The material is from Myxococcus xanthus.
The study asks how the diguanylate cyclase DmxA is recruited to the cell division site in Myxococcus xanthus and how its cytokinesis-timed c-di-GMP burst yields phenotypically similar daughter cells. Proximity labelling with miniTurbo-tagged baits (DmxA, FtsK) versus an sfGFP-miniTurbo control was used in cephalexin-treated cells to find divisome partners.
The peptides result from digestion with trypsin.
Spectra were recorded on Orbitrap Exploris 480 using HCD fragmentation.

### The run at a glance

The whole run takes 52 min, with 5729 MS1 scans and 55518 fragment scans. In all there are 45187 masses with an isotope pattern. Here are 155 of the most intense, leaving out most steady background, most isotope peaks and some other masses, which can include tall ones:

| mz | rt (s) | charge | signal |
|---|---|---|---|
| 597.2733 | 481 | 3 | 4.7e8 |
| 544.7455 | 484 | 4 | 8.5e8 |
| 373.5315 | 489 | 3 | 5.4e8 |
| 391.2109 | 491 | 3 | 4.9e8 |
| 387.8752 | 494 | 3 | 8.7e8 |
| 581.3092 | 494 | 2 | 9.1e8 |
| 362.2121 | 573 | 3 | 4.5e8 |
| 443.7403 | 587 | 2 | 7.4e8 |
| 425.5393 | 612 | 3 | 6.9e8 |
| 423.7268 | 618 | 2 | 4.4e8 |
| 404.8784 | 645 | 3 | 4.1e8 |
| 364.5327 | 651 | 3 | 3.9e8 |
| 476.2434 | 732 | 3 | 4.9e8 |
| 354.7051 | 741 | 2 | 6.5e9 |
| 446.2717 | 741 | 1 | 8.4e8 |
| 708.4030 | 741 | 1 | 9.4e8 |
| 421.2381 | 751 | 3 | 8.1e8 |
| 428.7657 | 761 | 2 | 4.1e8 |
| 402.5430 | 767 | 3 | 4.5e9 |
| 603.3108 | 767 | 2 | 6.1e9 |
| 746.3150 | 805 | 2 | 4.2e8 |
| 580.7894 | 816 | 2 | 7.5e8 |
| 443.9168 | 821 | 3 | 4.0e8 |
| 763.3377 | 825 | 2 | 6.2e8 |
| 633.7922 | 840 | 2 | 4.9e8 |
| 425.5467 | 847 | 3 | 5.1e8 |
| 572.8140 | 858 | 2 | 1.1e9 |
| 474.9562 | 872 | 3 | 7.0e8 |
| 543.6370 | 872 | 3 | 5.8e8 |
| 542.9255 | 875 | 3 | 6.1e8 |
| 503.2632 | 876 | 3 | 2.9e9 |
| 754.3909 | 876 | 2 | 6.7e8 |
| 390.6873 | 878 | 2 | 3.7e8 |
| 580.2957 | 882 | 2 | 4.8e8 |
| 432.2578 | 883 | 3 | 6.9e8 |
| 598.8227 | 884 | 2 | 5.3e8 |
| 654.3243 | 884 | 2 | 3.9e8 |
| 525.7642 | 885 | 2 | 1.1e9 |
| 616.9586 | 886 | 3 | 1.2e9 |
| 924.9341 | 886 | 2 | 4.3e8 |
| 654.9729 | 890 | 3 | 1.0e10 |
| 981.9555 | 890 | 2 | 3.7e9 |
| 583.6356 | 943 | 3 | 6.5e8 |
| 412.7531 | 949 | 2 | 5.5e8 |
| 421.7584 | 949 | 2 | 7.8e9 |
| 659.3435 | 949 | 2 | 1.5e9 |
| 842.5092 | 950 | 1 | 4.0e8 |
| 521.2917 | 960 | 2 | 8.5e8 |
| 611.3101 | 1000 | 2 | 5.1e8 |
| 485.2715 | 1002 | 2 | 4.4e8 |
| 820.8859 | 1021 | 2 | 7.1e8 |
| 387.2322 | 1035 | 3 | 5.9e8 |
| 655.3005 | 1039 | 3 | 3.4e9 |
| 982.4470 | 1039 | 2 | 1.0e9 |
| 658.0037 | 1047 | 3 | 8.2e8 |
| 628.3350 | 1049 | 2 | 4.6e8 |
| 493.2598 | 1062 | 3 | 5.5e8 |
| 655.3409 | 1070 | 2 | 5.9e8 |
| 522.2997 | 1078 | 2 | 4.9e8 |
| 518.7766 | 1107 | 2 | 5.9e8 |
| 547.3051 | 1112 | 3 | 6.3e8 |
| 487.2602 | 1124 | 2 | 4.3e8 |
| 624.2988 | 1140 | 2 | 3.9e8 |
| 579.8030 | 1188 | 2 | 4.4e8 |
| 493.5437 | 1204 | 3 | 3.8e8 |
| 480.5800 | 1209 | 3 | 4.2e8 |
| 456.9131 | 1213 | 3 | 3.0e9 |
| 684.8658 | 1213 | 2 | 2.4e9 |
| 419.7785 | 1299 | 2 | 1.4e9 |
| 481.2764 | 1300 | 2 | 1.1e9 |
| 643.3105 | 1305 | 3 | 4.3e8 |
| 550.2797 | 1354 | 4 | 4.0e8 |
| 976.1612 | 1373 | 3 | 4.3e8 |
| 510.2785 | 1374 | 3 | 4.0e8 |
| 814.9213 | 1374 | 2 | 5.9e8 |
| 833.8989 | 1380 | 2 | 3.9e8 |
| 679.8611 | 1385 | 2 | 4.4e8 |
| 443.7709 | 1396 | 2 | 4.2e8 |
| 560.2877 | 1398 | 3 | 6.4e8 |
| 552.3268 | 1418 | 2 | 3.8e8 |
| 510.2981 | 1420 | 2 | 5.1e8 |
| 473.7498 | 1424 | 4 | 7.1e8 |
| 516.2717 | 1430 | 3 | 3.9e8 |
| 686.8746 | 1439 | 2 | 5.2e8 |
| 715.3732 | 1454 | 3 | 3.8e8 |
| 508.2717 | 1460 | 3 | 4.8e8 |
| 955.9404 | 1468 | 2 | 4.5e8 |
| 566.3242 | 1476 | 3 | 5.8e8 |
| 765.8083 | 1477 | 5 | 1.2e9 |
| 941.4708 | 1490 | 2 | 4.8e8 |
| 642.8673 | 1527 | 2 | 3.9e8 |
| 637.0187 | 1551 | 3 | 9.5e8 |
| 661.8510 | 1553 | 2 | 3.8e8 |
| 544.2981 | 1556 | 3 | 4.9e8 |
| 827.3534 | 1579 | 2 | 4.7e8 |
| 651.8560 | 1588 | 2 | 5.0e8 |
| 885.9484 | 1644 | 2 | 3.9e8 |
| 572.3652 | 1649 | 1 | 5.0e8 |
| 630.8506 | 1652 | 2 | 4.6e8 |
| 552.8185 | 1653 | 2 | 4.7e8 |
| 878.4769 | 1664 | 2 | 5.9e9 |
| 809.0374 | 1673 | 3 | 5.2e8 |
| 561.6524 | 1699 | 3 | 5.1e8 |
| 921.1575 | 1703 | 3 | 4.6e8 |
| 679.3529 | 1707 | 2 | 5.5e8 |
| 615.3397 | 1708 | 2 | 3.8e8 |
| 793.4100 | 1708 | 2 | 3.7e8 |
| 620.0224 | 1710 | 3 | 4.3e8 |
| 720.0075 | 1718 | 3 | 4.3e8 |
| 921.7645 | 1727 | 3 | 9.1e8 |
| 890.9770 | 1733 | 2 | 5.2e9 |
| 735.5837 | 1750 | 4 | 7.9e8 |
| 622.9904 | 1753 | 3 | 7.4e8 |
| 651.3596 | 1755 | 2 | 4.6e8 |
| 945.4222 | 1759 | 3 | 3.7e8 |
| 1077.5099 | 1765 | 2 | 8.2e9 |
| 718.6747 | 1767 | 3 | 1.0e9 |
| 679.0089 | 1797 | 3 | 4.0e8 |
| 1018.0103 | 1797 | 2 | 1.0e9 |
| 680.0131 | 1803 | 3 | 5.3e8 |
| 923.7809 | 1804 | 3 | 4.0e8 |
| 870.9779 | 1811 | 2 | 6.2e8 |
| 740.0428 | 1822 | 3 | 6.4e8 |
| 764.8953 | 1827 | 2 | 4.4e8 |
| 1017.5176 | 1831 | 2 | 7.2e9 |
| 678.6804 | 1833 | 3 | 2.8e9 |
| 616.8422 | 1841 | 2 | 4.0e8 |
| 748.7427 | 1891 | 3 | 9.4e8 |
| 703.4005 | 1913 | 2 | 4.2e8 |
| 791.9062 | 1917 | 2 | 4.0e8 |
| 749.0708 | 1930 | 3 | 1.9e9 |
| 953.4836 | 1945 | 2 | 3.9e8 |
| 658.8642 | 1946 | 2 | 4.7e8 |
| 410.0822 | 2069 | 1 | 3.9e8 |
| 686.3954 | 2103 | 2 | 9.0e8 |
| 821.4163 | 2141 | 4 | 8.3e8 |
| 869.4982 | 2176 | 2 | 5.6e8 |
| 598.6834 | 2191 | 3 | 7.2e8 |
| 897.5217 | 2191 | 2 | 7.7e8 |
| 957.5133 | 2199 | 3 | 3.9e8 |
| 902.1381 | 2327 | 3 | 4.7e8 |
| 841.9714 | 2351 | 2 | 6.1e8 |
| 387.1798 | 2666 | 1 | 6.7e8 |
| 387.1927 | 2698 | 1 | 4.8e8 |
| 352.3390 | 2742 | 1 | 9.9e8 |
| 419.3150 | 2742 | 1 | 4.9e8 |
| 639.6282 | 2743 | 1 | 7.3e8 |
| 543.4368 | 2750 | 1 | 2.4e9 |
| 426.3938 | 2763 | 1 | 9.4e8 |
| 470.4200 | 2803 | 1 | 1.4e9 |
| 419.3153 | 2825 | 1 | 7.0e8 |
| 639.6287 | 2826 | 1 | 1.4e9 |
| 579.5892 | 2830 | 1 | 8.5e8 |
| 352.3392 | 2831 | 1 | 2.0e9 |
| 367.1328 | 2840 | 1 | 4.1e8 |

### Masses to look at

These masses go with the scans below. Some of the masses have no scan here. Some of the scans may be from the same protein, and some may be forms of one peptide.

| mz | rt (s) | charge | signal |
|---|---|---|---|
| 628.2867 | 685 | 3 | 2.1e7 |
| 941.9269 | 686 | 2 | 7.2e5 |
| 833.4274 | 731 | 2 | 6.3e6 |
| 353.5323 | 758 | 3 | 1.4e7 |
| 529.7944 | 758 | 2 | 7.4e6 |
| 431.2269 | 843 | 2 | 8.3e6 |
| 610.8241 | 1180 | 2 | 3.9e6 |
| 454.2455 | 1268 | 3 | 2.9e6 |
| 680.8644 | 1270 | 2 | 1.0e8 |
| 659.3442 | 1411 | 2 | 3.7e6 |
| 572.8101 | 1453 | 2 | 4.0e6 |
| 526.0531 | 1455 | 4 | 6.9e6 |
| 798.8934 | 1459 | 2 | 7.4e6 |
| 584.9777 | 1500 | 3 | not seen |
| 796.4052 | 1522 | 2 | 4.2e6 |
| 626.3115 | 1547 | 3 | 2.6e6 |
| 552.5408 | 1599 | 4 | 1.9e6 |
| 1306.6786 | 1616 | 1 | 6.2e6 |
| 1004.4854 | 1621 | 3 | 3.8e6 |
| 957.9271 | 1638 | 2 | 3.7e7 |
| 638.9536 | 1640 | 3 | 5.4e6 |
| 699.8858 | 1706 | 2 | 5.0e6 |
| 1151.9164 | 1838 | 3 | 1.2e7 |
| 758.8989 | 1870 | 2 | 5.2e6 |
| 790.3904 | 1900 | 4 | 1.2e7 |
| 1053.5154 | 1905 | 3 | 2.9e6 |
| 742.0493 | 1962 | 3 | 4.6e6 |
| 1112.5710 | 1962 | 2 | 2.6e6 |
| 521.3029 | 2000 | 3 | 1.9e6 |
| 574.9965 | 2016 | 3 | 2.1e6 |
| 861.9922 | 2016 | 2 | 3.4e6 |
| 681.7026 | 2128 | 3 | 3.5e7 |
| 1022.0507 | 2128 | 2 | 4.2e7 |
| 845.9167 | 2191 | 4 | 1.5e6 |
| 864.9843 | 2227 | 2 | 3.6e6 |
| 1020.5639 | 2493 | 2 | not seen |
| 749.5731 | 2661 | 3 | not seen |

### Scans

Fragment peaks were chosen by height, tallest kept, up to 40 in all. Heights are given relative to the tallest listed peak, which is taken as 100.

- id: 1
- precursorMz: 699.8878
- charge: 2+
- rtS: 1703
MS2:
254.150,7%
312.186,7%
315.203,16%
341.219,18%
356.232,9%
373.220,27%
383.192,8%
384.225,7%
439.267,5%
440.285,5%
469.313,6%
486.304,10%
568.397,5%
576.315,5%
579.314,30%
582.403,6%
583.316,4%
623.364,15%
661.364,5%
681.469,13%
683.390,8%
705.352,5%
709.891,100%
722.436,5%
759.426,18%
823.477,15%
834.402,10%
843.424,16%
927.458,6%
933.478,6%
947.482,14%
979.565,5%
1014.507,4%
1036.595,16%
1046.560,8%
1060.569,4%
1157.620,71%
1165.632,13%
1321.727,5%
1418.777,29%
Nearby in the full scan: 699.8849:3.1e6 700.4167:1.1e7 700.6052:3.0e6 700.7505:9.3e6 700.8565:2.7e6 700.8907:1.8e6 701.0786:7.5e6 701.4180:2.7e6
Fragment annotation:
  315.203 y3 +PAK
  705.352 y6 +QFD
  834.402 y7 +E
  947.482 y8 +L
  1060.569 y9 +L
  1157.620 y10 +P
  579.314 y10++
Peptide call: IQPLLEQFDPAK [0.99]
Protein: Uncharacterized protein (BHS09_20570, A0AAE6KTA7)
Likely co-fragmented peptide: LKNLLVPGVEGGVTVHIPTR, 3+, precursor 700.42. Ions: b3 356.232, y3 373.220, b4 469.313, y4 486.304, y5 623.364, b6 681.469, y7 823.477, y9 979.565, y10 1036.595, y11 1165.632, y13 1321.727, y14 1418.777

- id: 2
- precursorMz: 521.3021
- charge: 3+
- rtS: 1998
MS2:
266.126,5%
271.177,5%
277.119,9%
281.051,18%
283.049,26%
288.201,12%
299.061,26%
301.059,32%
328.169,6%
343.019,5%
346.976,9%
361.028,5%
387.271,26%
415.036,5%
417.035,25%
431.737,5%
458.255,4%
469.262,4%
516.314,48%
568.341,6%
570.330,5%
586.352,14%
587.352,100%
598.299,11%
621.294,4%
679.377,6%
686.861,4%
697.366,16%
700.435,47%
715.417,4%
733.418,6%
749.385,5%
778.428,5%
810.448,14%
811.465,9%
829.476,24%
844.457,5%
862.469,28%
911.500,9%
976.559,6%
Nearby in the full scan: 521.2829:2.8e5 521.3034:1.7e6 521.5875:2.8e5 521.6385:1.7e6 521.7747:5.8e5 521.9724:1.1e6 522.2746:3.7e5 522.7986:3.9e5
Fragment annotation:
  288.201 y2 +LR
  387.271 y3 +V
  516.314 y4 +E
  587.352 y5 +A
  700.435 y6 +I
  829.476 y7 +E
  586.352 b6
  733.418 b7 +F
  862.469 b8 +E
  431.737 b8++
  271.177 y2-NH3
  570.330 y5-NH3
  811.465 y7-H2O
  568.341 b6-H2O
  715.417 b7-H2O
  844.457 b8-H2O
  277.119 internal FE
Peptide call: IKTGSVFEIAEVLR [0.99]
Protein: CarD family transcriptional regulator (BHS09_12625, A0A4Y6DDX4)
Likely co-fragmented peptide: MTLVEFFR, 2+, precursor 521.77. Ions: y4 598.299, y5 697.366, y6 810.448, y7 911.500

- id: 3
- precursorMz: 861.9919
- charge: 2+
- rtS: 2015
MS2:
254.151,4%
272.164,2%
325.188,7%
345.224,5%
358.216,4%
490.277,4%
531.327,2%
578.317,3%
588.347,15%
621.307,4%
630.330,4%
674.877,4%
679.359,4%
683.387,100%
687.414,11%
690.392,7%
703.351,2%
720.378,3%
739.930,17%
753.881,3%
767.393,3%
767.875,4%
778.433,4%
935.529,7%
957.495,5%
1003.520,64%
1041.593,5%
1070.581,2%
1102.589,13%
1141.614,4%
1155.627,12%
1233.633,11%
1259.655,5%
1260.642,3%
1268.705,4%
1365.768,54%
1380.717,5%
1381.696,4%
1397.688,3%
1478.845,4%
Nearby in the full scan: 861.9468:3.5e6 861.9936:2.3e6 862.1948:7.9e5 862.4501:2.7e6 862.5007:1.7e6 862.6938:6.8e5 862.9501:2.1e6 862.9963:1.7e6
Fragment annotation:
  345.224 y3 +GLR
  531.327 y5 +SV
  588.347 y6 +G
  687.414 y7 +V
  1041.593 y8 +K[Biotin]
  1155.627 y9 +N
  578.317 y9++
  1268.705 y10 +I
  1365.768 y11 +P
  683.387 y11++
  1478.845 y12 +I
  739.930 y12++
  358.216 b3 +IMI
  674.877 y11-NH3++
  325.188 internal PIN
  679.359 internal PINK[Biotin]
  778.433 internal PINK[Biotin]V
Peptide call: IMIPINK[Biotin]VGSVGLR [0.90]
Protein: CarD family transcriptional regulator (BHS09_12625, A0A4Y6DDX4)

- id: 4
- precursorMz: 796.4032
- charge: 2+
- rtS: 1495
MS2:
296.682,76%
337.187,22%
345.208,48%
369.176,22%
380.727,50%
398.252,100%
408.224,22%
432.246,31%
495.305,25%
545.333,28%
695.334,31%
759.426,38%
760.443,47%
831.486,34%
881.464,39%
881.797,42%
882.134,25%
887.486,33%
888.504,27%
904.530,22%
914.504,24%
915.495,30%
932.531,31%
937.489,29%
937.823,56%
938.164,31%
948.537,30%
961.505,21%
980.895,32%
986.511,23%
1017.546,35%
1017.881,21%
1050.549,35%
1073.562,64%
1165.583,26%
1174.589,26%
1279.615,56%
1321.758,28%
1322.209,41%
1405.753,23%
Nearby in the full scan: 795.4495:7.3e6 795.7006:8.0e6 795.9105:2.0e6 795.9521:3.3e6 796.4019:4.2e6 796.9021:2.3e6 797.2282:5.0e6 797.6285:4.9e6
Fragment annotation:
  432.246 y4
  545.333 y5 +L
  759.426 y7 +DV
  887.486 y8 +Q
  1050.549 y9 +Y
  1165.583 y10 +D
  1279.615 y11 +N
  695.334 y12-H2O++
Peptide call: ALQNDYQDVLDVAK [0.99]
Protein: Potassium binding protein Kbp (BHS09_27420, A0AAE6G4D9)

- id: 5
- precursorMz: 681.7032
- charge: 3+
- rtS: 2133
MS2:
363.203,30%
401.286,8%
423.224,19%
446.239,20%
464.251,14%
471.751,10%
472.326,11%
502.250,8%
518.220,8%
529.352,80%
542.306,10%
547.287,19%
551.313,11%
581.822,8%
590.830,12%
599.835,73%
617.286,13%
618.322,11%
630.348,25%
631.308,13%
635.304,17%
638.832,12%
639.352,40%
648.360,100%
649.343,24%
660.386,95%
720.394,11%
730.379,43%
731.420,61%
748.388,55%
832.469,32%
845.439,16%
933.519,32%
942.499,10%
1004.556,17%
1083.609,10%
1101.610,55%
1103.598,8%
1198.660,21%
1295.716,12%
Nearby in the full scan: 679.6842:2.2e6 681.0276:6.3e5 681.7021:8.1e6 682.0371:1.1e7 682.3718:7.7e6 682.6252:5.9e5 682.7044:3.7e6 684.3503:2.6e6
Fragment annotation:
  401.286 y3 +LLR
  472.326 y4 +A
  529.352 y5 +G
  660.386 y6 +M
  731.420 y7 +A
  832.469 y8 +T
  933.519 y9 +T
  1004.556 y10 +A
  1101.610 y11 +P
  551.313 y11++
  1198.660 y12 +P
  599.835 y12++
  1295.716 y13 +P
  648.360 y13++
  502.250 b5
  748.388 b7 +FV
  845.439 b8 +P
  942.499 b9 +P
  1083.609 y11-H2O
  542.306 y11-H2O++
  590.830 y12-H2O++
  639.352 y13-H2O++
  631.308 b6-H2O
  730.379 b7-H2O
  720.394 a7
  363.203 internal PPPA
  464.251 internal PPPAT
Peptide call: LTGTEFVPPPATTAMGALLR [0.99]
Protein: Methylenetetrahydrofolate--tRNA-(uracil-5-)-methyltransferase TrmFO (trmFO, Q9S449)

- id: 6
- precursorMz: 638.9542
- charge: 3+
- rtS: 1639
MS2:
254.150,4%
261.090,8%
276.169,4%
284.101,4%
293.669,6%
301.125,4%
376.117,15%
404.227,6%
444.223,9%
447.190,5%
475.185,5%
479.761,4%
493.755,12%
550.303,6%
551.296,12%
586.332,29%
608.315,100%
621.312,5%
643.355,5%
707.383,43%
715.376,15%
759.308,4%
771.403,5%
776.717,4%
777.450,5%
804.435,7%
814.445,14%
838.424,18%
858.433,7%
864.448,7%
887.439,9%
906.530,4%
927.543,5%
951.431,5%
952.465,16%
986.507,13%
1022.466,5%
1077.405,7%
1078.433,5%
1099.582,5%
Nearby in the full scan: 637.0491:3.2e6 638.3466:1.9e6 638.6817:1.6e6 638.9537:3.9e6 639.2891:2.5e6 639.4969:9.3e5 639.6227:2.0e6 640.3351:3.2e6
Fragment annotation:
  276.169 y2 +TR
  404.227 y3 +Q
  551.296 y4 +F
  608.315 y5 +G
  707.383 y6 +V
  838.424 y7 +M
  952.465 y8 +N
  261.090 b2 +ME
  376.117 b3 +D
  475.185 b4 +V
  447.190 a4
Peptide call: MEDVGGTSWNMVGFQTR [0.99]
Protein: Methylenetetrahydrofolate--tRNA-(uracil-5-)-methyltransferase TrmFO (trmFO, Q9S449)
Likely co-fragmented peptide: EHLHELAGVLVEPVQSR, 3+, precursor 638.35. Ions: y5 586.332, y6 715.376, y7 814.445, b8 887.439, b9 986.507, b10 1099.582

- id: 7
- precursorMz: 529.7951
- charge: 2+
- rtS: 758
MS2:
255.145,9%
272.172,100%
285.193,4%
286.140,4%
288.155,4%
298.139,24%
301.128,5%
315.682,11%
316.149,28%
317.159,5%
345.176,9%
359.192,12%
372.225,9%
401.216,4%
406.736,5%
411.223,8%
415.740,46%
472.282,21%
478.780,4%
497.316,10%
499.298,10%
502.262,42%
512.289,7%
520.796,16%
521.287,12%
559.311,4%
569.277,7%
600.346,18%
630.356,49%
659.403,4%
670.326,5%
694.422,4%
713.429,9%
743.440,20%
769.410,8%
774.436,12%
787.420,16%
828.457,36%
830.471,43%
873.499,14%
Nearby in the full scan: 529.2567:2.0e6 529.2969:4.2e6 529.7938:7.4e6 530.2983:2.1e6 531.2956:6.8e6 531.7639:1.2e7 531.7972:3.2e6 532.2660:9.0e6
Fragment annotation:
  272.172 y2 +PR
  401.216 y3 +E
  502.262 y4 +T
  630.356 y5 +K
  315.682 y5++
  743.440 y6 +L
  372.225 y6++
  830.471 y7 +S
  415.740 y7++
  472.282 y8++ +L
  316.149 b3 +DLS
  787.420 b7
  255.145 y2-NH3
  406.736 y7-H2O++
  298.139 b3-H2O
  411.223 b4-H2O
  769.410 b7-H2O
  288.155 a3
  521.287 precursor-NH3++
  359.192 internal KTE
Peptide call: DLSLKTEPR [0.99]
Protein: Methylenetetrahydrofolate--tRNA-(uracil-5-)-methyltransferase TrmFO (trmFO, Q9S449)

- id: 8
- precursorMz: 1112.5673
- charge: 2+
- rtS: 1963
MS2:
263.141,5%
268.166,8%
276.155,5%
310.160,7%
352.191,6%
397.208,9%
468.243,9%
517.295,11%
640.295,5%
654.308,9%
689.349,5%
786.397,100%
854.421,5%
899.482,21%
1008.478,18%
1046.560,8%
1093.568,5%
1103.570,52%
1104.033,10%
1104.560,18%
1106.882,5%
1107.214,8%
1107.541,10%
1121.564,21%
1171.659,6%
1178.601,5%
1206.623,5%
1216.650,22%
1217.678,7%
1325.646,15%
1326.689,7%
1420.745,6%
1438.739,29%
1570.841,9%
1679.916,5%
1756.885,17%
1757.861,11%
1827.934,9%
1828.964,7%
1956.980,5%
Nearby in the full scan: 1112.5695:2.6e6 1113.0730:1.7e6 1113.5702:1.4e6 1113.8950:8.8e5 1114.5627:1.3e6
Fragment annotation:
  276.155 y2 +EK
  517.295 y4 +LQ
  689.349 y6 +GD
  786.397 y7 +P
  899.482 y8 +L
  1046.560 y9 +F
  1103.570 y10 +G
  1216.650 y11 +L
  1570.841 y12 +K[Biotin]
  1756.885 y14 +GE
  1827.934 y15 +A
  1956.980 y16 +E
  268.166 b3 +PAV
  397.208 b4 +E
  468.243 b5 +A
  654.308 b7 +GE
  1008.478 b8 +K[Biotin]
  1121.564 b9 +L
  1178.601 b10 +G
  1325.646 b11 +F
  1438.739 b12 +L
  854.421 b15++ +PGD
  1420.745 b12-H2O
  1093.568 a9
  640.295 internal PGDLQE
Peptide call: PAVEAGEK[Biotin]LGFLPGDLQEK [0.90]
Protein: PhoH-like protein (HNV28_08870, A0A7Y4IFQ6)

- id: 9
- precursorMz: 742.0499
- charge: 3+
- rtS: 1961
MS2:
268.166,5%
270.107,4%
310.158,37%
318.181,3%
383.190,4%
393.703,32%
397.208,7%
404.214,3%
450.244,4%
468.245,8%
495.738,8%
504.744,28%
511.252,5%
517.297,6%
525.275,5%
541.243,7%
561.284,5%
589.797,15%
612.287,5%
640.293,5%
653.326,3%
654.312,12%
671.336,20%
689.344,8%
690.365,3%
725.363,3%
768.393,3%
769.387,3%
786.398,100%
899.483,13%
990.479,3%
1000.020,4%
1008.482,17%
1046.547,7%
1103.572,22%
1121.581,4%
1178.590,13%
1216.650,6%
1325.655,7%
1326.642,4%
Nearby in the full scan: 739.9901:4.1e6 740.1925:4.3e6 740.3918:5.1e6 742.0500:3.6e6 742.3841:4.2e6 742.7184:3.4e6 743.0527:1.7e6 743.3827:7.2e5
The same neutral mass as scan 8, at another charge and at about the same time. Shared peaks include scan 8's b11, y4, y6, y7, y8, y9, y10 and y11.
Fragment annotation:
  404.214 y3 +QEK
  517.297 y4 +L
  689.344 y6 +GD
  786.398 y7 +P
  393.703 y7++
  899.483 y8 +L
  450.244 y8++
  1046.547 y9 +F
  1103.572 y10 +G
  1216.650 y11 +L
  268.166 b3 +PAV
  397.208 b4 +E
  468.245 b5 +A
  654.312 b7 +GE
  1008.482 b8 +K[Biotin]
  504.744 b8++
  561.284 b9++ +L
  1178.590 b10 +G
  589.797 b10++
  1325.655 b11 +F
  768.393 b13++ +LP
  671.336 y6-H2O
  990.479 b8-H2O
  495.738 b8-H2O++
  270.107 internal PGD
  318.181 internal LGF
  383.190 internal LPGD
  511.252 internal PGDLQ
  541.243 internal GEK[Biotin]
  640.293 internal PGDLQE
Peptide call: PAVEAGEK[Biotin]LGFLPGDLQEK [0.90]
Protein: PhoH-like protein (HNV28_08870, A0A7Y4IFQ6)

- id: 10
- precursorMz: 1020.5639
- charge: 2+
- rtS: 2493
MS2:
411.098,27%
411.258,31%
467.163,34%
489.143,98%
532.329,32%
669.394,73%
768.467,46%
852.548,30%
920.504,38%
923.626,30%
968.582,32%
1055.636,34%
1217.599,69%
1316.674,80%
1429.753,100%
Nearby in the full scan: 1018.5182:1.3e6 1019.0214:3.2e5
Fragment annotation:
  1217.599 y11
  1316.674 y12 +V
  1429.753 y13 +L
  920.504 y17++
  768.467 y7-NH3
  411.258 internal LPSL
Peptide call: SLPSLLLVDDSDAILALER [0.60]
Protein: Response regulator/chemotaxis protein CheW (MXAN_6032, Q1CZK6), if the peptide is right

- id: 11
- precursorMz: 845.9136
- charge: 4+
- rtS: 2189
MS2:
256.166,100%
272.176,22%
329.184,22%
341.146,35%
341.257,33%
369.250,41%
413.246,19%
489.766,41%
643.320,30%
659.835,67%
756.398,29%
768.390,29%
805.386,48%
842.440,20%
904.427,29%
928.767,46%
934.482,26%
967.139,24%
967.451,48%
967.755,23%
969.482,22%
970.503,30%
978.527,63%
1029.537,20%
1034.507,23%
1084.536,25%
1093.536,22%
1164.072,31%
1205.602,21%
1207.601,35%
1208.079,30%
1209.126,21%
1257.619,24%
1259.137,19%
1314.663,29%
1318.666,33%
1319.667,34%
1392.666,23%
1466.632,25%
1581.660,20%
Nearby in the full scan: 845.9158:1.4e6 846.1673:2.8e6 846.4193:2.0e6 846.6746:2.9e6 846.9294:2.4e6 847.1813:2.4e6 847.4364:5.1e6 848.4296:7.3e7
Fragment annotation:
  768.390 y7
  978.527 y9 +PL
  489.766 y9++
  1318.666 y12 +PQD
  659.835 y12++
  928.767 y24+++
  256.166 b3 +LAA
  369.250 b4 +L
  341.257 a4
  341.146 internal PQD
  1319.667 y12 iso1
Peptide call: LAALLDPDSFEEFDKELEPQDPLGFSDSKK [0.60]
Protein: Acetyl-coenzyme A carboxylase carboxyl transferase subunit beta (accD, Q1D8V2), if the peptide is right

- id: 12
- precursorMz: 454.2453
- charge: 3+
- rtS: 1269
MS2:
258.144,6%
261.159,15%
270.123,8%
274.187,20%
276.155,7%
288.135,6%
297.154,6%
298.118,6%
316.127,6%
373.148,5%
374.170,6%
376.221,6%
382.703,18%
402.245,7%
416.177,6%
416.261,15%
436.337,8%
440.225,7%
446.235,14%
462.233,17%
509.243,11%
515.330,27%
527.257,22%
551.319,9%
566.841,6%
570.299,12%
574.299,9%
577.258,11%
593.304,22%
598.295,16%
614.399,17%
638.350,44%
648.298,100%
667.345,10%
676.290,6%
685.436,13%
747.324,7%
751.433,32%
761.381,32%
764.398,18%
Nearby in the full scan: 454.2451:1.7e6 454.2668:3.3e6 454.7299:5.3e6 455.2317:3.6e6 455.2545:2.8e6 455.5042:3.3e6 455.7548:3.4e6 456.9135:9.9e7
Fragment annotation:
  416.261 y3 +QLR
  515.330 y4 +V
  614.399 y5 +V
  685.436 y6 +A
  416.177 b4
  676.290 b6 +PY
  747.324 b7 +A
Peptide call: TGQEPYAVVQLR [0.90]
Protein: Methylenetetrahydrofolate--tRNA-(uracil-5-)-methyltransferase TrmFO (trmFO, Q9S449)
Likely co-fragmented peptide: FLADWEK, 2+, precursor 454.73. Ions: b2 261.159, y2 276.155, y3 462.233, y4 577.258, y5 648.298, y6 761.381

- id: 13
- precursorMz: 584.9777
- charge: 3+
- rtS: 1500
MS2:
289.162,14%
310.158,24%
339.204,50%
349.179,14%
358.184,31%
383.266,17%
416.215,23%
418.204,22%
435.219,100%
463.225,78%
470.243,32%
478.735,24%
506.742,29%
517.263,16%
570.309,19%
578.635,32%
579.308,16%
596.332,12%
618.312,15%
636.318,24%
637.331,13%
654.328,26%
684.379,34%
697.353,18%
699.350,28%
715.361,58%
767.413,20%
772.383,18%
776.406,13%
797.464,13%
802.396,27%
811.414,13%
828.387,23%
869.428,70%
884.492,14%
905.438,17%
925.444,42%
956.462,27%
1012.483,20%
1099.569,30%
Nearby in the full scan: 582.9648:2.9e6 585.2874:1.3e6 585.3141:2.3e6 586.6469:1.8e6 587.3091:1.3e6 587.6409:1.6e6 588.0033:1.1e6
Fragment annotation:
  289.162 y2 +NR
  418.204 y3 +E
  772.383 y4 +K[Biotin]
  869.428 y5 +P
  435.219 y5++
  956.462 y6 +S
  478.735 y6++
  684.379 b6
  797.464 b7 +L
  884.492 b8 +S
  579.308 precursor-NH3+++
Peptide call: KAWLQGLSPK[Biotin]ENR [0.90]
Protein: tRNA-dihydrouridine(20/20a) synthase (BHS09_10840, A0AAE6FYA5)

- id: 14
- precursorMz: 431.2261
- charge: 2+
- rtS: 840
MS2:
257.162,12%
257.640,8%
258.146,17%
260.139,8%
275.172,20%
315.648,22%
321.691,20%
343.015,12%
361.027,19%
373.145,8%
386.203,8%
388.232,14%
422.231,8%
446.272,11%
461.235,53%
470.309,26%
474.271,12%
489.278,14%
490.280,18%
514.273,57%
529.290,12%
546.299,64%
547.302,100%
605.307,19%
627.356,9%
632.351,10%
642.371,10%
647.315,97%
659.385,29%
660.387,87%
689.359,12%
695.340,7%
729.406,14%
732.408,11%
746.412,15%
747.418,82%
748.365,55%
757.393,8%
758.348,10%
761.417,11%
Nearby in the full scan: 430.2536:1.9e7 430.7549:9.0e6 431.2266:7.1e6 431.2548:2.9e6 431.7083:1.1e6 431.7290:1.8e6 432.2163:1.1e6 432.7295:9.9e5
Fragment annotation:
  275.172 y2 +QK
  461.235 y4 +GE
  647.315 y5 +W
  748.365 y6 +T
  257.162 y2-H2O
  258.146 y2-NH3
  386.203 y3-H2O
  315.648 y5-NH3++
Peptide call: LTWGEQK [0.90]
Protein: Methylenetetrahydrofolate--tRNA-(uracil-5-)-methyltransferase TrmFO (trmFO, Q9S449)

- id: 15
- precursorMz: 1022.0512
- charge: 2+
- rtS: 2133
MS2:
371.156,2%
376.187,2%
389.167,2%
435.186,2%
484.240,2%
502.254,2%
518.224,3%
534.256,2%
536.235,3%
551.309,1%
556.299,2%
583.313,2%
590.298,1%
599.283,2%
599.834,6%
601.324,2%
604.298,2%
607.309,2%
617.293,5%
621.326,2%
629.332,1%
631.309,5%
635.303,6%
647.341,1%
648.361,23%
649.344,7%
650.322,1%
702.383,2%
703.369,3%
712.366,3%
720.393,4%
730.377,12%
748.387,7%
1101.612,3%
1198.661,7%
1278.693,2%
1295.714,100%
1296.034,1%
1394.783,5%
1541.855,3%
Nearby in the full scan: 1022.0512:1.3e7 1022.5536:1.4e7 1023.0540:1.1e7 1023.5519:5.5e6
Same neutral mass as scan 5, at another charge and at about the same time. The peaks in common include that scan's b5, b7, y11, y11++, y12, y12++, y13 and y13++.
Fragment annotation:
  1101.612 y11
  551.309 y11++
  1198.661 y12 +P
  599.834 y12++
  1295.714 y13 +P
  648.361 y13++
  1394.783 y14 +V
  1541.855 y15 +F
  502.254 b5
  748.387 b7 +FV
  1278.693 y13-NH3
  484.240 b5-H2O
  631.309 b6-H2O
  730.377 b7-H2O
  720.393 a7
  376.187 internal EFV
  389.167 internal TGTE
  435.186 internal GTEF
Peptide call: LTGTEFVPPPATTAMGALLR [0.90]
Protein: Methylenetetrahydrofolate--tRNA-(uracil-5-)-methyltransferase TrmFO (trmFO, Q9S449)

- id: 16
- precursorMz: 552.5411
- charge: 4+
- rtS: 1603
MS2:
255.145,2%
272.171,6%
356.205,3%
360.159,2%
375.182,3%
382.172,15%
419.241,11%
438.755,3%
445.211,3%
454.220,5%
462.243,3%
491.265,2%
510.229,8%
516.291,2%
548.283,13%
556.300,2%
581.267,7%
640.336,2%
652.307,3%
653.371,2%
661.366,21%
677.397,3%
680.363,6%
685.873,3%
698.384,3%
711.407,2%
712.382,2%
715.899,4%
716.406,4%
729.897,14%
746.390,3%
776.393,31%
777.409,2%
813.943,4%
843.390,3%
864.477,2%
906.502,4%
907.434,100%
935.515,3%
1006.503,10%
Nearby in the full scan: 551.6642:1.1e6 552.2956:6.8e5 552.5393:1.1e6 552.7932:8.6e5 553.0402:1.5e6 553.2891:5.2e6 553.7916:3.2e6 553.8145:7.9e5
Fragment annotation:
  382.172 y3 +PEH
  510.229 y5 +GA
  581.267 y6 +A
  652.307 y7 +A
  375.182 y8++ +P
  698.384 b7
  680.363 b13++
  729.897 b14++ +V
  813.943 b16++ +PA
  548.283 precursor-NH3++++
  419.241 internal LPHA
  462.243 internal PHAGV
Peptide call: AKQDLAAWLPHAGVPAAGAPEH [0.90]
Protein: Methylenetetrahydrofolate--tRNA-(uracil-5-)-methyltransferase TrmFO (trmFO, Q9S449)

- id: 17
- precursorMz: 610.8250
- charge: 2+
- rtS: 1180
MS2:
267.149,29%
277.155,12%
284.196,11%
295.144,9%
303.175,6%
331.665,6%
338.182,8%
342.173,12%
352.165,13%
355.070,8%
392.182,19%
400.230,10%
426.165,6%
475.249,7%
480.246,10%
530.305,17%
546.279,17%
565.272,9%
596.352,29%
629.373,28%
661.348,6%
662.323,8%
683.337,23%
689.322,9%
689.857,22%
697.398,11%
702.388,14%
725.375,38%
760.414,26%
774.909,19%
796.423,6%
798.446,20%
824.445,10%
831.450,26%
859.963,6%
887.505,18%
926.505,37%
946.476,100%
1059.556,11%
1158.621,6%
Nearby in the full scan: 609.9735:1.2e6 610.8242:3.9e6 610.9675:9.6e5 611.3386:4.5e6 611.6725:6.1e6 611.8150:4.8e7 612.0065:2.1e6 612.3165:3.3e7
Fragment annotation:
  303.175 y2 +QR
  400.230 y3 +P
  596.352 y5 +PV
  697.398 y6 +T
  798.446 y7 +T
  926.505 y9 +GA
  295.144 b2 +FF
  352.165 b3 +G
  267.149 a2
Peptide call: FFGATTPVPQR [0.99]
Protein: tRNA-dihydrouridine(20/20a) synthase (BHS09_10840, A0AAE6FYA5)
Likely co-fragmented peptide: YLDAMVQVQR, 2+, precursor 611.82. Ions: b2 277.155, b3 392.182, y4 530.305, y5 629.373, y6 760.414, y7 831.450, y8 946.476, y9 1059.556

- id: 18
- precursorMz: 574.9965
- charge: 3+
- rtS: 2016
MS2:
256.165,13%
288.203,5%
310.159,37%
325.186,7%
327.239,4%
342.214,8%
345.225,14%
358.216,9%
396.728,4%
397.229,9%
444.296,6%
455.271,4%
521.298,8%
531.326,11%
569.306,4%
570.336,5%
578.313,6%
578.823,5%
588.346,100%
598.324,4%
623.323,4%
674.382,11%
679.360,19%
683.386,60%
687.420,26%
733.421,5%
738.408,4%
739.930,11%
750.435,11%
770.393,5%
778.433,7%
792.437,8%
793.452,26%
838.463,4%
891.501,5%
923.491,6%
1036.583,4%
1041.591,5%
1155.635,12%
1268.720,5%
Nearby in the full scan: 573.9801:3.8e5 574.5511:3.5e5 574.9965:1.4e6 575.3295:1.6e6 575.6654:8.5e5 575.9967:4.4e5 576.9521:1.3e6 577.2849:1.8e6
The same neutral mass as scan 3, at another charge and at about the same time. Shared peaks include scan 3's y6, y7, y8, y9, y9++, y10, y11++ and y12++.
Fragment annotation:
  288.203 y2 +LR
  345.225 y3 +G
  444.296 y4 +V
  531.326 y5 +S
  588.346 y6 +G
  687.420 y7 +V
  1041.591 y8 +K[Biotin]
  521.298 y8++
  1155.635 y9 +N
  578.313 y9++
  1268.720 y10 +I
  683.386 y11++ +P
  739.930 y12++ +I
  358.216 b3 +IMI
  455.271 b4 +P
  1036.583 b7 +INK[Biotin]
  570.336 y6-H2O
  674.382 y11-H2O++
  325.186 internal PIN
  679.360 internal PINK[Biotin]
  778.433 internal PINK[Biotin]V
Peptide call: IMIPINK[Biotin]VGSVGLR [0.90]
Protein: CarD family transcriptional regulator (BHS09_12625, A0A4Y6DDX4)

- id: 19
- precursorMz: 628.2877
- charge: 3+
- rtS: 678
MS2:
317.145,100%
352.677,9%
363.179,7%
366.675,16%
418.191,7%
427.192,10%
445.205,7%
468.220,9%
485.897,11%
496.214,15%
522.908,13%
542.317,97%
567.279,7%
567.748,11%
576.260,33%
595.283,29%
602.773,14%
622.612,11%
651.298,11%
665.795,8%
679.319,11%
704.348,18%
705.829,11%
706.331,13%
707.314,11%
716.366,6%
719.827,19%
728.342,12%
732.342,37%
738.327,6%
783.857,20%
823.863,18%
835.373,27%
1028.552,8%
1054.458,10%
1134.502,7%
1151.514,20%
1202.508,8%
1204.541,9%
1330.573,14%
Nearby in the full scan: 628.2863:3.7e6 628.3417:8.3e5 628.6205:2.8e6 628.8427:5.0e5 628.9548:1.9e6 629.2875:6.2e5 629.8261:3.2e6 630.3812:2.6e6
Fragment annotation:
  317.145 y3 +PSN
  445.205 y4 +Q
  679.319 y6 +PH
  1054.458 y9 +PDY
  1151.514 y10 +P
  576.260 y10++
  823.863 y15++
  595.283 b6
  732.342 b7 +H
  366.675 b7++
  1204.541 b11
  602.773 b11++
  651.298 b12++ +P
  719.827 b13++ +H
  783.857 b14++ +Q
  427.192 y4-H2O
  567.748 y10-NH3++
  704.348 a7
  622.612 precursor-NH3+++
  363.179 internal PHQ
  707.314 internal PPDYPH
Peptide call: HVTGEAHPPDYPHQPSN [0.99]
Protein: Methylenetetrahydrofolate--tRNA-(uracil-5-)-methyltransferase TrmFO (trmFO, Q9S449)

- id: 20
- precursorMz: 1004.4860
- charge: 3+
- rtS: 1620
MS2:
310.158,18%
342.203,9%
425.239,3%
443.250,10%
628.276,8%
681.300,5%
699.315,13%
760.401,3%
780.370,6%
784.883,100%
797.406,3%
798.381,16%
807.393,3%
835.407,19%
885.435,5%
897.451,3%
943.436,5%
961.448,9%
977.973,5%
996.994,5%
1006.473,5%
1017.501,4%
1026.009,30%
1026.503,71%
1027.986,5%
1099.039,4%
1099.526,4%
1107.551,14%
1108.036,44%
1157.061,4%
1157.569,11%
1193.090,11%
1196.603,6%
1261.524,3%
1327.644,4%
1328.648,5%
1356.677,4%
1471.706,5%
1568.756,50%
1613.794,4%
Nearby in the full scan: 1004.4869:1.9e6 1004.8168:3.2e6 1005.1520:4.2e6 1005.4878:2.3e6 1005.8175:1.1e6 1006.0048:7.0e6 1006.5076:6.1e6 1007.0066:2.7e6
Fragment annotation:
  760.401 y7
  897.451 y8 +H
  1026.503 y9 +E
  1196.603 y11 +GI
  1327.644 y12 +M
  1026.009 y20++
  1107.551 y21++ +Y
  1157.061 y22++ +V
  628.276 b4
  699.315 b5 +A
  798.381 b6 +V
  961.448 b7 +Y
  1017.501 y20-NH3++
  1099.039 y21-NH3++
  681.300 b5-H2O
  780.370 b6-H2O
  943.436 b7-H2O
  1328.648 y12 iso1
Peptide call: TGDK[Biotin]AVYPGQGVGEVMGIEHTEVAGQR [0.35]
Protein: CarD family transcriptional regulator (BHS09_12625, A0A4Y6DDX4), if the peptide is right

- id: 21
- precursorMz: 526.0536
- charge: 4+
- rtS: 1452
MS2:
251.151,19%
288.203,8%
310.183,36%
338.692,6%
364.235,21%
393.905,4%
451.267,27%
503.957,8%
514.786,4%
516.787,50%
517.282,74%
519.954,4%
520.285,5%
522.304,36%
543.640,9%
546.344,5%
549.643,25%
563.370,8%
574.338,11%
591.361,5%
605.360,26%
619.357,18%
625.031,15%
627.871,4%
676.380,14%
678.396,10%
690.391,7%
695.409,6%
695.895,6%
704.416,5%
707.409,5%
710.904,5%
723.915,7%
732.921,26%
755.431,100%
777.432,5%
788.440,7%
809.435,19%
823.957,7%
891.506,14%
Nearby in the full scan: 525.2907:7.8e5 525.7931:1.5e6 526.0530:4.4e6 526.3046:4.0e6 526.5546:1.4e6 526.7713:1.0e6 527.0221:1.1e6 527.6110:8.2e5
Fragment annotation:
  288.203 y2 +LR
  451.267 y3 +Y
  522.304 y4 +A
  619.357 y5 +P
  310.183 y5++
  676.380 y6 +G
  338.692 y6++
  777.432 y7 +T
  755.431 y14++
  503.957 y14+++
  823.957 y15++ +H
  549.643 y15+++
  625.031 y17+++ +LL
  574.338 b5-H2O
  605.360 b11-H2O++
  704.416 b13-H2O++
  732.921 b14-H2O++
  251.151 internal LH
  364.235 internal LLH
Peptide call: EVLLHPATRPLPTGPAYLR [0.99]
Protein: Response regulator/chemotaxis protein CheW (MXAN_6032, Q1CZK6)

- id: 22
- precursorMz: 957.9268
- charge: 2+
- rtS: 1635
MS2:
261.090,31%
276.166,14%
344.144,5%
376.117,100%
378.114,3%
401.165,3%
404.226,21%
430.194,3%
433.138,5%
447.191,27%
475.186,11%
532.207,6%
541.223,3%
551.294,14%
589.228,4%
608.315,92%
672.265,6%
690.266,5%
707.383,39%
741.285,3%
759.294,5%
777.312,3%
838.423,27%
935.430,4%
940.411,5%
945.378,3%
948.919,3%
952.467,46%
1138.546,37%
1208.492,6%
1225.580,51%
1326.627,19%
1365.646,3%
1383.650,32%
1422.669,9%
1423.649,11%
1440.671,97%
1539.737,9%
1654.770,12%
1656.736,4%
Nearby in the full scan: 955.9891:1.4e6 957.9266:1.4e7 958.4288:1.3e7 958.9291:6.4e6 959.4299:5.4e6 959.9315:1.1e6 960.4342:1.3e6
Same neutral mass as scan 6, in a different charge state and at about the same time. Recurring here: scan 6's b4, y2, y3, y4, y5, y6, y7 and y8.
Fragment annotation:
  276.166 y2 +TR
  404.226 y3 +Q
  551.294 y4 +F
  608.315 y5 +G
  707.383 y6 +V
  838.423 y7 +M
  952.467 y8 +N
  1138.546 y9 +W
  1225.580 y10 +S
  1326.627 y11 +T
  1383.650 y12 +G
  1440.671 y13 +G
  1539.737 y14 +V
  1654.770 y15 +D
  261.090 b2 +ME
  376.117 b3 +D
  475.186 b4 +V
  532.207 b5 +G
  589.228 b6 +G
  777.312 b8 +TS
  1365.646 y12-H2O
  1422.669 y13-H2O
  1423.649 y13-NH3
  672.265 b7-H2O
  759.294 b8-H2O
  945.378 b9-H2O
  447.191 a4
  948.919 precursor-H2O++
  344.144 internal EDV
  401.165 internal EDVG
Peptide call: MEDVGGTSWNMVGFQTR [0.99]
Protein: Methylenetetrahydrofolate--tRNA-(uracil-5-)-methyltransferase TrmFO (trmFO, Q9S449)

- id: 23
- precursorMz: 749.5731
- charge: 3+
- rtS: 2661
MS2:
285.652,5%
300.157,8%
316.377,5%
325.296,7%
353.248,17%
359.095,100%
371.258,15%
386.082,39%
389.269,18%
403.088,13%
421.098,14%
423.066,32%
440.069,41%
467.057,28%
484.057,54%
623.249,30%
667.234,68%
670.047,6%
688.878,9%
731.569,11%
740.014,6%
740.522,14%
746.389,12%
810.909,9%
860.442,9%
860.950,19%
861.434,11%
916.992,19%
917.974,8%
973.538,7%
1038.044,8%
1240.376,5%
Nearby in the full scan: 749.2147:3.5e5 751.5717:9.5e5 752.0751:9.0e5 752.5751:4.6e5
Fragment annotation: no assignments
Peptide call: unidentified

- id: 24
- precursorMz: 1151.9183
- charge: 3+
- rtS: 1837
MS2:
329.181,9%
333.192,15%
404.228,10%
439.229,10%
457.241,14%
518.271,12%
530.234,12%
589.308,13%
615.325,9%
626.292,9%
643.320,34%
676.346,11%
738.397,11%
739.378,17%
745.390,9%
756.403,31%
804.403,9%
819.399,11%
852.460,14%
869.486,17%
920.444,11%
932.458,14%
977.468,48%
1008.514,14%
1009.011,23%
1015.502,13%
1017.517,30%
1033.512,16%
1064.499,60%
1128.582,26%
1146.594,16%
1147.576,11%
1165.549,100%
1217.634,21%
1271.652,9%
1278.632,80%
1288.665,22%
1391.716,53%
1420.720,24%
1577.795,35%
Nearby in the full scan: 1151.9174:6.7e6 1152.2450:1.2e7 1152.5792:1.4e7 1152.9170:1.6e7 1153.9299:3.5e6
Fragment annotation: no assignments
Peptide call: no peptide assigned

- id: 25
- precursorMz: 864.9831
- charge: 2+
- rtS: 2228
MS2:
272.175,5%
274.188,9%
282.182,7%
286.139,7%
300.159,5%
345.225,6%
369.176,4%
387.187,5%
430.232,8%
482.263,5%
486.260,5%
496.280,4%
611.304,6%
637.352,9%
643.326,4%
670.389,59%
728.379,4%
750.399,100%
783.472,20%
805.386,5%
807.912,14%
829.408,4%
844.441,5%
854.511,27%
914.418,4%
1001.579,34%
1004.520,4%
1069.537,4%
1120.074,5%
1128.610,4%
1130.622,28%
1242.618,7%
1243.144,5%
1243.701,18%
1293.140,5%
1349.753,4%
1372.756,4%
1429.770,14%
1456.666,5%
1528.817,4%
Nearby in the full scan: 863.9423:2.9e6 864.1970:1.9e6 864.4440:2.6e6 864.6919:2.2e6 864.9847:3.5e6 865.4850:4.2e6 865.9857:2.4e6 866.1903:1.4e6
Fragment annotation:
  274.188 y2 +VR
  345.225 y3 +A
  670.389 y6 +PLD
  783.472 y7 +I
  854.511 y8 +A
  1001.579 y9 +F
  1130.622 y10 +E
  1243.701 y11 +L
  1372.756 y12 +E
  1429.770 y13 +G
  486.260 b5
  728.379 b7 +LE
  282.182 b3-H2O
  286.139 internal VGE
  387.187 internal TVGE
  496.280 internal PLDAV
Peptide call: VTVGELEFAIPLDAVR [0.99]
Protein: Response regulator/chemotaxis protein CheW (MXAN_6032, Q1CZK6)

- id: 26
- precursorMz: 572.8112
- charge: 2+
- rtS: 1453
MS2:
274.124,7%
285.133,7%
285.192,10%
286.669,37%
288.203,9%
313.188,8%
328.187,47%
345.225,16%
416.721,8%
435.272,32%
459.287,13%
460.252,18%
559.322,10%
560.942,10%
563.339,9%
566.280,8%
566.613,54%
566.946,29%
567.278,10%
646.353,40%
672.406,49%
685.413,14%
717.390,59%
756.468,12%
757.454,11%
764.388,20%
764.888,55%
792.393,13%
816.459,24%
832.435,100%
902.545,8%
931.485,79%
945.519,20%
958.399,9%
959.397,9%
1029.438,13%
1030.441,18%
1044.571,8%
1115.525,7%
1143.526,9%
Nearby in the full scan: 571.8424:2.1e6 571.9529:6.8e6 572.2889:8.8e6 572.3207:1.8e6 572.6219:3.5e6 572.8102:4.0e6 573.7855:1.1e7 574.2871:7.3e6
Fragment annotation:
  345.225 y3 +VAR
  460.252 y4 +D
  672.406 y6 +VL
  832.435 y7 +C[Carbamidomethyl]
  416.721 y7++
  945.519 y8 +L
  313.188 b4
  285.192 a4
  328.187 internal VLD
Peptide call: GAALC[Carbamidomethyl]VLDVAR [0.99]
Protein: Response regulator/chemotaxis protein CheW (MXAN_6032, Q1CZK6)
Likely co-fragmented peptide: WGGRENEEAIHFLR, 3+, precursor 571.95. Ions: y2 288.203, y3 435.272, y5 685.413, b8 958.399, b9 1029.438

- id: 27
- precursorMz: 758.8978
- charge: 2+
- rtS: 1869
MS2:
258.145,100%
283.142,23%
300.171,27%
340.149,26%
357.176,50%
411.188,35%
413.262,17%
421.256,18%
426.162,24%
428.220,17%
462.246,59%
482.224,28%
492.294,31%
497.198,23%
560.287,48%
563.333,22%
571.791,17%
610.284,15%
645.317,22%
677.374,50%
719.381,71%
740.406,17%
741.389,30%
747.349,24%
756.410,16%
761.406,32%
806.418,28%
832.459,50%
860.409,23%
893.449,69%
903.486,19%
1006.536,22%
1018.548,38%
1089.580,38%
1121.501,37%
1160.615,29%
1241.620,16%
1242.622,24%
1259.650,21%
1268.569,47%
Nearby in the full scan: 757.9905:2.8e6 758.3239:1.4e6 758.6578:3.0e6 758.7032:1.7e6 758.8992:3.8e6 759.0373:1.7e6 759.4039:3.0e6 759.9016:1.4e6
Fragment annotation:
  258.145 y3 +PAA
  719.381 y8
  832.459 y9 +L
  1018.548 y10 +W
  1089.580 y11 +A
  1160.615 y12 +A
  357.176 b3 +QDL
  1259.650 b12
  340.149 b3-NH3
  411.188 b4-NH3
  482.224 b5-NH3
  571.791 b11-H2O++
  1242.622 b12-NH3
  300.171 internal WL
  462.246 internal PHAGV
Peptide call: QDLAAWLPHAGVPAA [0.90]
Protein: Methylenetetrahydrofolate--tRNA-(uracil-5-)-methyltransferase TrmFO (trmFO, Q9S449)

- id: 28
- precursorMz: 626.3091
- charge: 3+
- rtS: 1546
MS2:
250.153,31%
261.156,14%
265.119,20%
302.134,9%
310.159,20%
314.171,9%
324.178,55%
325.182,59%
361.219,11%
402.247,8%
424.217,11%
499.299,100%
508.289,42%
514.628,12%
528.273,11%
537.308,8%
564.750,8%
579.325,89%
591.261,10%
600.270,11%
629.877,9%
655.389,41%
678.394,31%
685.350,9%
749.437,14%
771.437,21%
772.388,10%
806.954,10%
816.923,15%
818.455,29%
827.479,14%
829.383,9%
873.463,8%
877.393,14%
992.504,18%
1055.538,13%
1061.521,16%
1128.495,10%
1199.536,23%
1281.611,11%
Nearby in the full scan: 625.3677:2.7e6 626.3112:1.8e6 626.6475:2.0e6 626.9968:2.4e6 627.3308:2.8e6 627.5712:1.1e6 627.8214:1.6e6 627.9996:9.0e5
Fragment annotation:
  361.219 y3 +SVR
  508.289 y4 +F
  579.325 y5 +A
  678.394 y6 +V
  749.437 y7 +A
  829.383 b8
  1128.495 b11 +PSD
  564.750 b11++
  1199.536 b12 +A
  600.270 b12++
  424.217 y8-NH3++
  591.261 b12-H2O++
Peptide call: GTEFHLSGPSDAVAFSVR [0.90]
Protein: PhoH-like protein (HNV28_08870, A0A7Y4IFQ6)

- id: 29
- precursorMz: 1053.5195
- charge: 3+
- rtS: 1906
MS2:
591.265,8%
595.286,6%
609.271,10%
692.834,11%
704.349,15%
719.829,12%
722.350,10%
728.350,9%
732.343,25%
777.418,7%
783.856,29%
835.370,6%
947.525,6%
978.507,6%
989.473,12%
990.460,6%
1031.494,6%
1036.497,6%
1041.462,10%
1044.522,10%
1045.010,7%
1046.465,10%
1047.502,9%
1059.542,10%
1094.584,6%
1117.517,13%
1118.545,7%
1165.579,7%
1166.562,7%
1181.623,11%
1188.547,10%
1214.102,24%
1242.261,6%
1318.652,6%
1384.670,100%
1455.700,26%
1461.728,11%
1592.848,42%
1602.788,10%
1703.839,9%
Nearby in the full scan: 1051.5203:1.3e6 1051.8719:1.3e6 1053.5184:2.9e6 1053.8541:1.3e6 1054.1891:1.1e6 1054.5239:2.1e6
Relative to scan 19, this peptide measures about 1275.70 Da heavier. The peaks in common include that scan's b6, b7, b13++ and b14++. Shifted by that mass, divided by the ion's charge: that scan's y3 to 1592.848 (y15 here), y10++ to 1214.102 (y22++ here), y15++ to 1461.728 (y27++ here).
Fragment annotation:
  777.418 y7
  947.525 y9 +GI
  1094.584 y10 +F
  1181.623 y11 +S
  1592.848 y15
  1059.542 y19++
  1165.579 y21++ +PD
  1214.102 y22++ +P
  1461.728 y27++
  595.286 b6
  732.343 b7 +H
  1041.462 b10 +PPD
  719.829 b13++ +YPH
  783.856 b14++ +Q
  989.473 b18++
  1455.700 b27-NH3++
  704.349 a7
  1047.502 precursor-H2O+++
Peptide call: HVTGEAHPPDYPHQPSNISFGIFSPLTGR [0.90]
Protein: Methylenetetrahydrofolate--tRNA-(uracil-5-)-methyltransferase TrmFO (trmFO, Q9S449)

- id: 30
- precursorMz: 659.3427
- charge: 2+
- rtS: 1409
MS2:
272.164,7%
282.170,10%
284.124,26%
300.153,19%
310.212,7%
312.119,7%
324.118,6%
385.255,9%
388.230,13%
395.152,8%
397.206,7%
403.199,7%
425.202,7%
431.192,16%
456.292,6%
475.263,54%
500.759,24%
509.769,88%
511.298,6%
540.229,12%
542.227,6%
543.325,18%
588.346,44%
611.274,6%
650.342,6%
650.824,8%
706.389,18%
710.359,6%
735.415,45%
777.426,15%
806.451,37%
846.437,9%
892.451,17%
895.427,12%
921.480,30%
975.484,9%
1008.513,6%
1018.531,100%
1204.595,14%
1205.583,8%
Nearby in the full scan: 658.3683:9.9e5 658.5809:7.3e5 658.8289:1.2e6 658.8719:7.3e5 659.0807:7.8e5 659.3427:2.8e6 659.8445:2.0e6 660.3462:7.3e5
Fragment annotation:
  388.230 y4
  475.263 y5 +S
  588.346 y6 +I
  735.415 y7 +F
  806.451 y8 +A
  921.480 y9 +D
  1018.531 y10 +P
  509.769 y10++
  1204.595 y12 +GE
  300.153 b3 +LGE
  397.206 b4 +P
  500.759 y10-H2O++
  272.164 a3
  650.342 precursor-H2O++
  650.824 precursor-NH3++
  284.124 internal GEP
  431.192 internal PDAF
Peptide call: LGEPDAFISGVGR [0.99]
Protein: Acetyl-coenzyme A carboxylase carboxyl transferase subunit beta (accD, Q1D8V2)

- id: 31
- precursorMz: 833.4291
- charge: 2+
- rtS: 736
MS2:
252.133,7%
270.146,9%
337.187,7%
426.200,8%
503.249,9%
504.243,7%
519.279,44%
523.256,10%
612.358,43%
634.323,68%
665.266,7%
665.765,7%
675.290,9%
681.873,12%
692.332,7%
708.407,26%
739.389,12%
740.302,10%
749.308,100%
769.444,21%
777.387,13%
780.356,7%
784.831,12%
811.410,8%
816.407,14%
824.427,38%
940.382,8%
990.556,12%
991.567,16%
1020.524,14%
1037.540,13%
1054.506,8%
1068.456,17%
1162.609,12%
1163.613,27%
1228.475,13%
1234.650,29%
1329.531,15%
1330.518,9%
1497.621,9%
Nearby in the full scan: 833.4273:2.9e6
Fragment annotation:
  612.358 y5
  519.279 y9++
  634.323 y11++ +TE
  1054.506 b10
  1020.524 y9-NH3
  824.427 precursor-H2O++
  426.200 internal EPQA
  523.256 internal PQAEP
Peptide call: IAVDTEPQAEPRPSR [0.60]
Protein: Acetyl-coenzyme A carboxylase carboxyl transferase subunit beta (accD, Q1D8V2), if the peptide is right

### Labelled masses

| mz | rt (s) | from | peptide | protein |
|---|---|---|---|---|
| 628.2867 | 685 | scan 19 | HVTGEAHPPDYPHQPSN | trmFO |
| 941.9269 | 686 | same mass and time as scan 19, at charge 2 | HVTGEAHPPDYPHQPSN | trmFO |
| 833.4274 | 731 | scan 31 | IAVDTEPQAEPRPSR (uncertain) | accD, if the peptide is right |
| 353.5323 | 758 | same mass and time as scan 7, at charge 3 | DLSLKTEPR | trmFO |
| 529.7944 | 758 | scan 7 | DLSLKTEPR | trmFO |
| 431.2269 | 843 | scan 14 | LTWGEQK | trmFO |
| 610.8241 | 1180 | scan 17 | FFGATTPVPQR | tRNA-dihydrouridine(20/20a) synthase (A0AAE6FYA5) |
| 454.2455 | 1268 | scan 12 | TGQEPYAVVQLR | trmFO |
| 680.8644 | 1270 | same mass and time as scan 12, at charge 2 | TGQEPYAVVQLR | trmFO |
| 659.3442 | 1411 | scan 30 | LGEPDAFISGVGR | accD |
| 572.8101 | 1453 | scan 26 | GAALC[Carbamidomethyl]VLDVAR | Response regulator/chemotaxis protein CheW (Q1CZK6) |
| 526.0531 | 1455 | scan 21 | EVLLHPATRPLPTGPAYLR | Response regulator/chemotaxis protein CheW (Q1CZK6) |
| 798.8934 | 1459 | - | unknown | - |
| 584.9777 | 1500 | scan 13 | KAWLQGLSPK[Biotin]ENR | tRNA-dihydrouridine(20/20a) synthase (A0AAE6FYA5) |
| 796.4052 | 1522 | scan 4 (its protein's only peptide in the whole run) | ALQNDYQDVLDVAK | Potassium binding protein Kbp (A0AAE6G4D9) (rests on one peptide) |
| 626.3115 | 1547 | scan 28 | GTEFHLSGPSDAVAFSVR | PhoH-like protein (A0A7Y4IFQ6) |
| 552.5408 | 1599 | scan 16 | AKQDLAAWLPHAGVPAAGAPEH | trmFO |
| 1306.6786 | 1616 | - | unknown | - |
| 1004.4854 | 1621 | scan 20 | TGDK[Biotin]AVYPGQGVGEVMGIEHTEVAGQR (only a guess) | CarD family transcriptional regulator (A0A4Y6DDX4), if the peptide is right |
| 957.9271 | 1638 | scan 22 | MEDVGGTSWNMVGFQTR | trmFO |
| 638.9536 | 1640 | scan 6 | MEDVGGTSWNMVGFQTR | trmFO |
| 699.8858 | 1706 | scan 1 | IQPLLEQFDPAK | Uncharacterized protein (A0AAE6KTA7) |
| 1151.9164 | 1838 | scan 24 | unknown | - |
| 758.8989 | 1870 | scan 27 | QDLAAWLPHAGVPAA | trmFO |
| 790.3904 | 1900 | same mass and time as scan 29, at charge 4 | HVTGEAHPPDYPHQPSNISFGIFSPLTGR | trmFO |
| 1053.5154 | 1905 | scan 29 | HVTGEAHPPDYPHQPSNISFGIFSPLTGR | trmFO |
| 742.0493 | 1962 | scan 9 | PAVEAGEK[Biotin]LGFLPGDLQEK | PhoH-like protein (A0A7Y4IFQ6) |
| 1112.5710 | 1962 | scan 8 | PAVEAGEK[Biotin]LGFLPGDLQEK | PhoH-like protein (A0A7Y4IFQ6) |
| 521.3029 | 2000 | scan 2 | IKTGSVFEIAEVLR | CarD family transcriptional regulator (A0A4Y6DDX4) |
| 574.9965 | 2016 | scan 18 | IMIPINK[Biotin]VGSVGLR | CarD family transcriptional regulator (A0A4Y6DDX4) |
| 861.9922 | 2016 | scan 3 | IMIPINK[Biotin]VGSVGLR | CarD family transcriptional regulator (A0A4Y6DDX4) |
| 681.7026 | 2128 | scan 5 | LTGTEFVPPPATTAMGALLR | trmFO |
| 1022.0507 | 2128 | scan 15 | LTGTEFVPPPATTAMGALLR | trmFO |
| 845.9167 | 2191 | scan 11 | LAALLDPDSFEEFDKELEPQDPLGFSDSKK (uncertain) | accD, if the peptide is right |
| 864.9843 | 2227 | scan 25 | VTVGELEFAIPLDAVR | Response regulator/chemotaxis protein CheW (Q1CZK6) |
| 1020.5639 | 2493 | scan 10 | SLPSLLLVDDSDAILALER (uncertain) | Response regulator/chemotaxis protein CheW (Q1CZK6), if the peptide is right |
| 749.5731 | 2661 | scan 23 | unknown | - |

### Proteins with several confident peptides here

- Scans 2, 3 and 18: 2 peptides of CarD family transcriptional regulator (BHS09_12625, A0A4Y6DDX4). These scans cover residues 48-61 and 99-112 of its 164 residues. Scan 20 may belong here too.
- Scans 5, 6, 7, 12, 14, 15, 16, 19, 22, 27 and 29: 9 peptides of Methylenetetrahydrofolate--tRNA-(uracil-5-)-methyltransferase TrmFO (trmFO, Q9S449). These scans cover residues 258-293, 329-337, 368-416 and 430-451 of its 457 residues.
- Scans 8, 9 and 28: 2 peptides of PhoH-like protein (HNV28_08870, A0A7Y4IFQ6). These scans cover residues 53-70 and 176-194 of its 361 residues.
- Scans 13 and 17: 2 peptides of tRNA-dihydrouridine(20/20a) synthase (BHS09_10840, A0AAE6FYA5). These scans cover residues 170-182 and 246-256 of its 332 residues.
- Scans 21, 25 and 26: 3 peptides of Response regulator/chemotaxis protein CheW (MXAN_6032, Q1CZK6). These scans cover residues 135-169 and 176-186 of its 288 residues. Scan 10 may belong here too.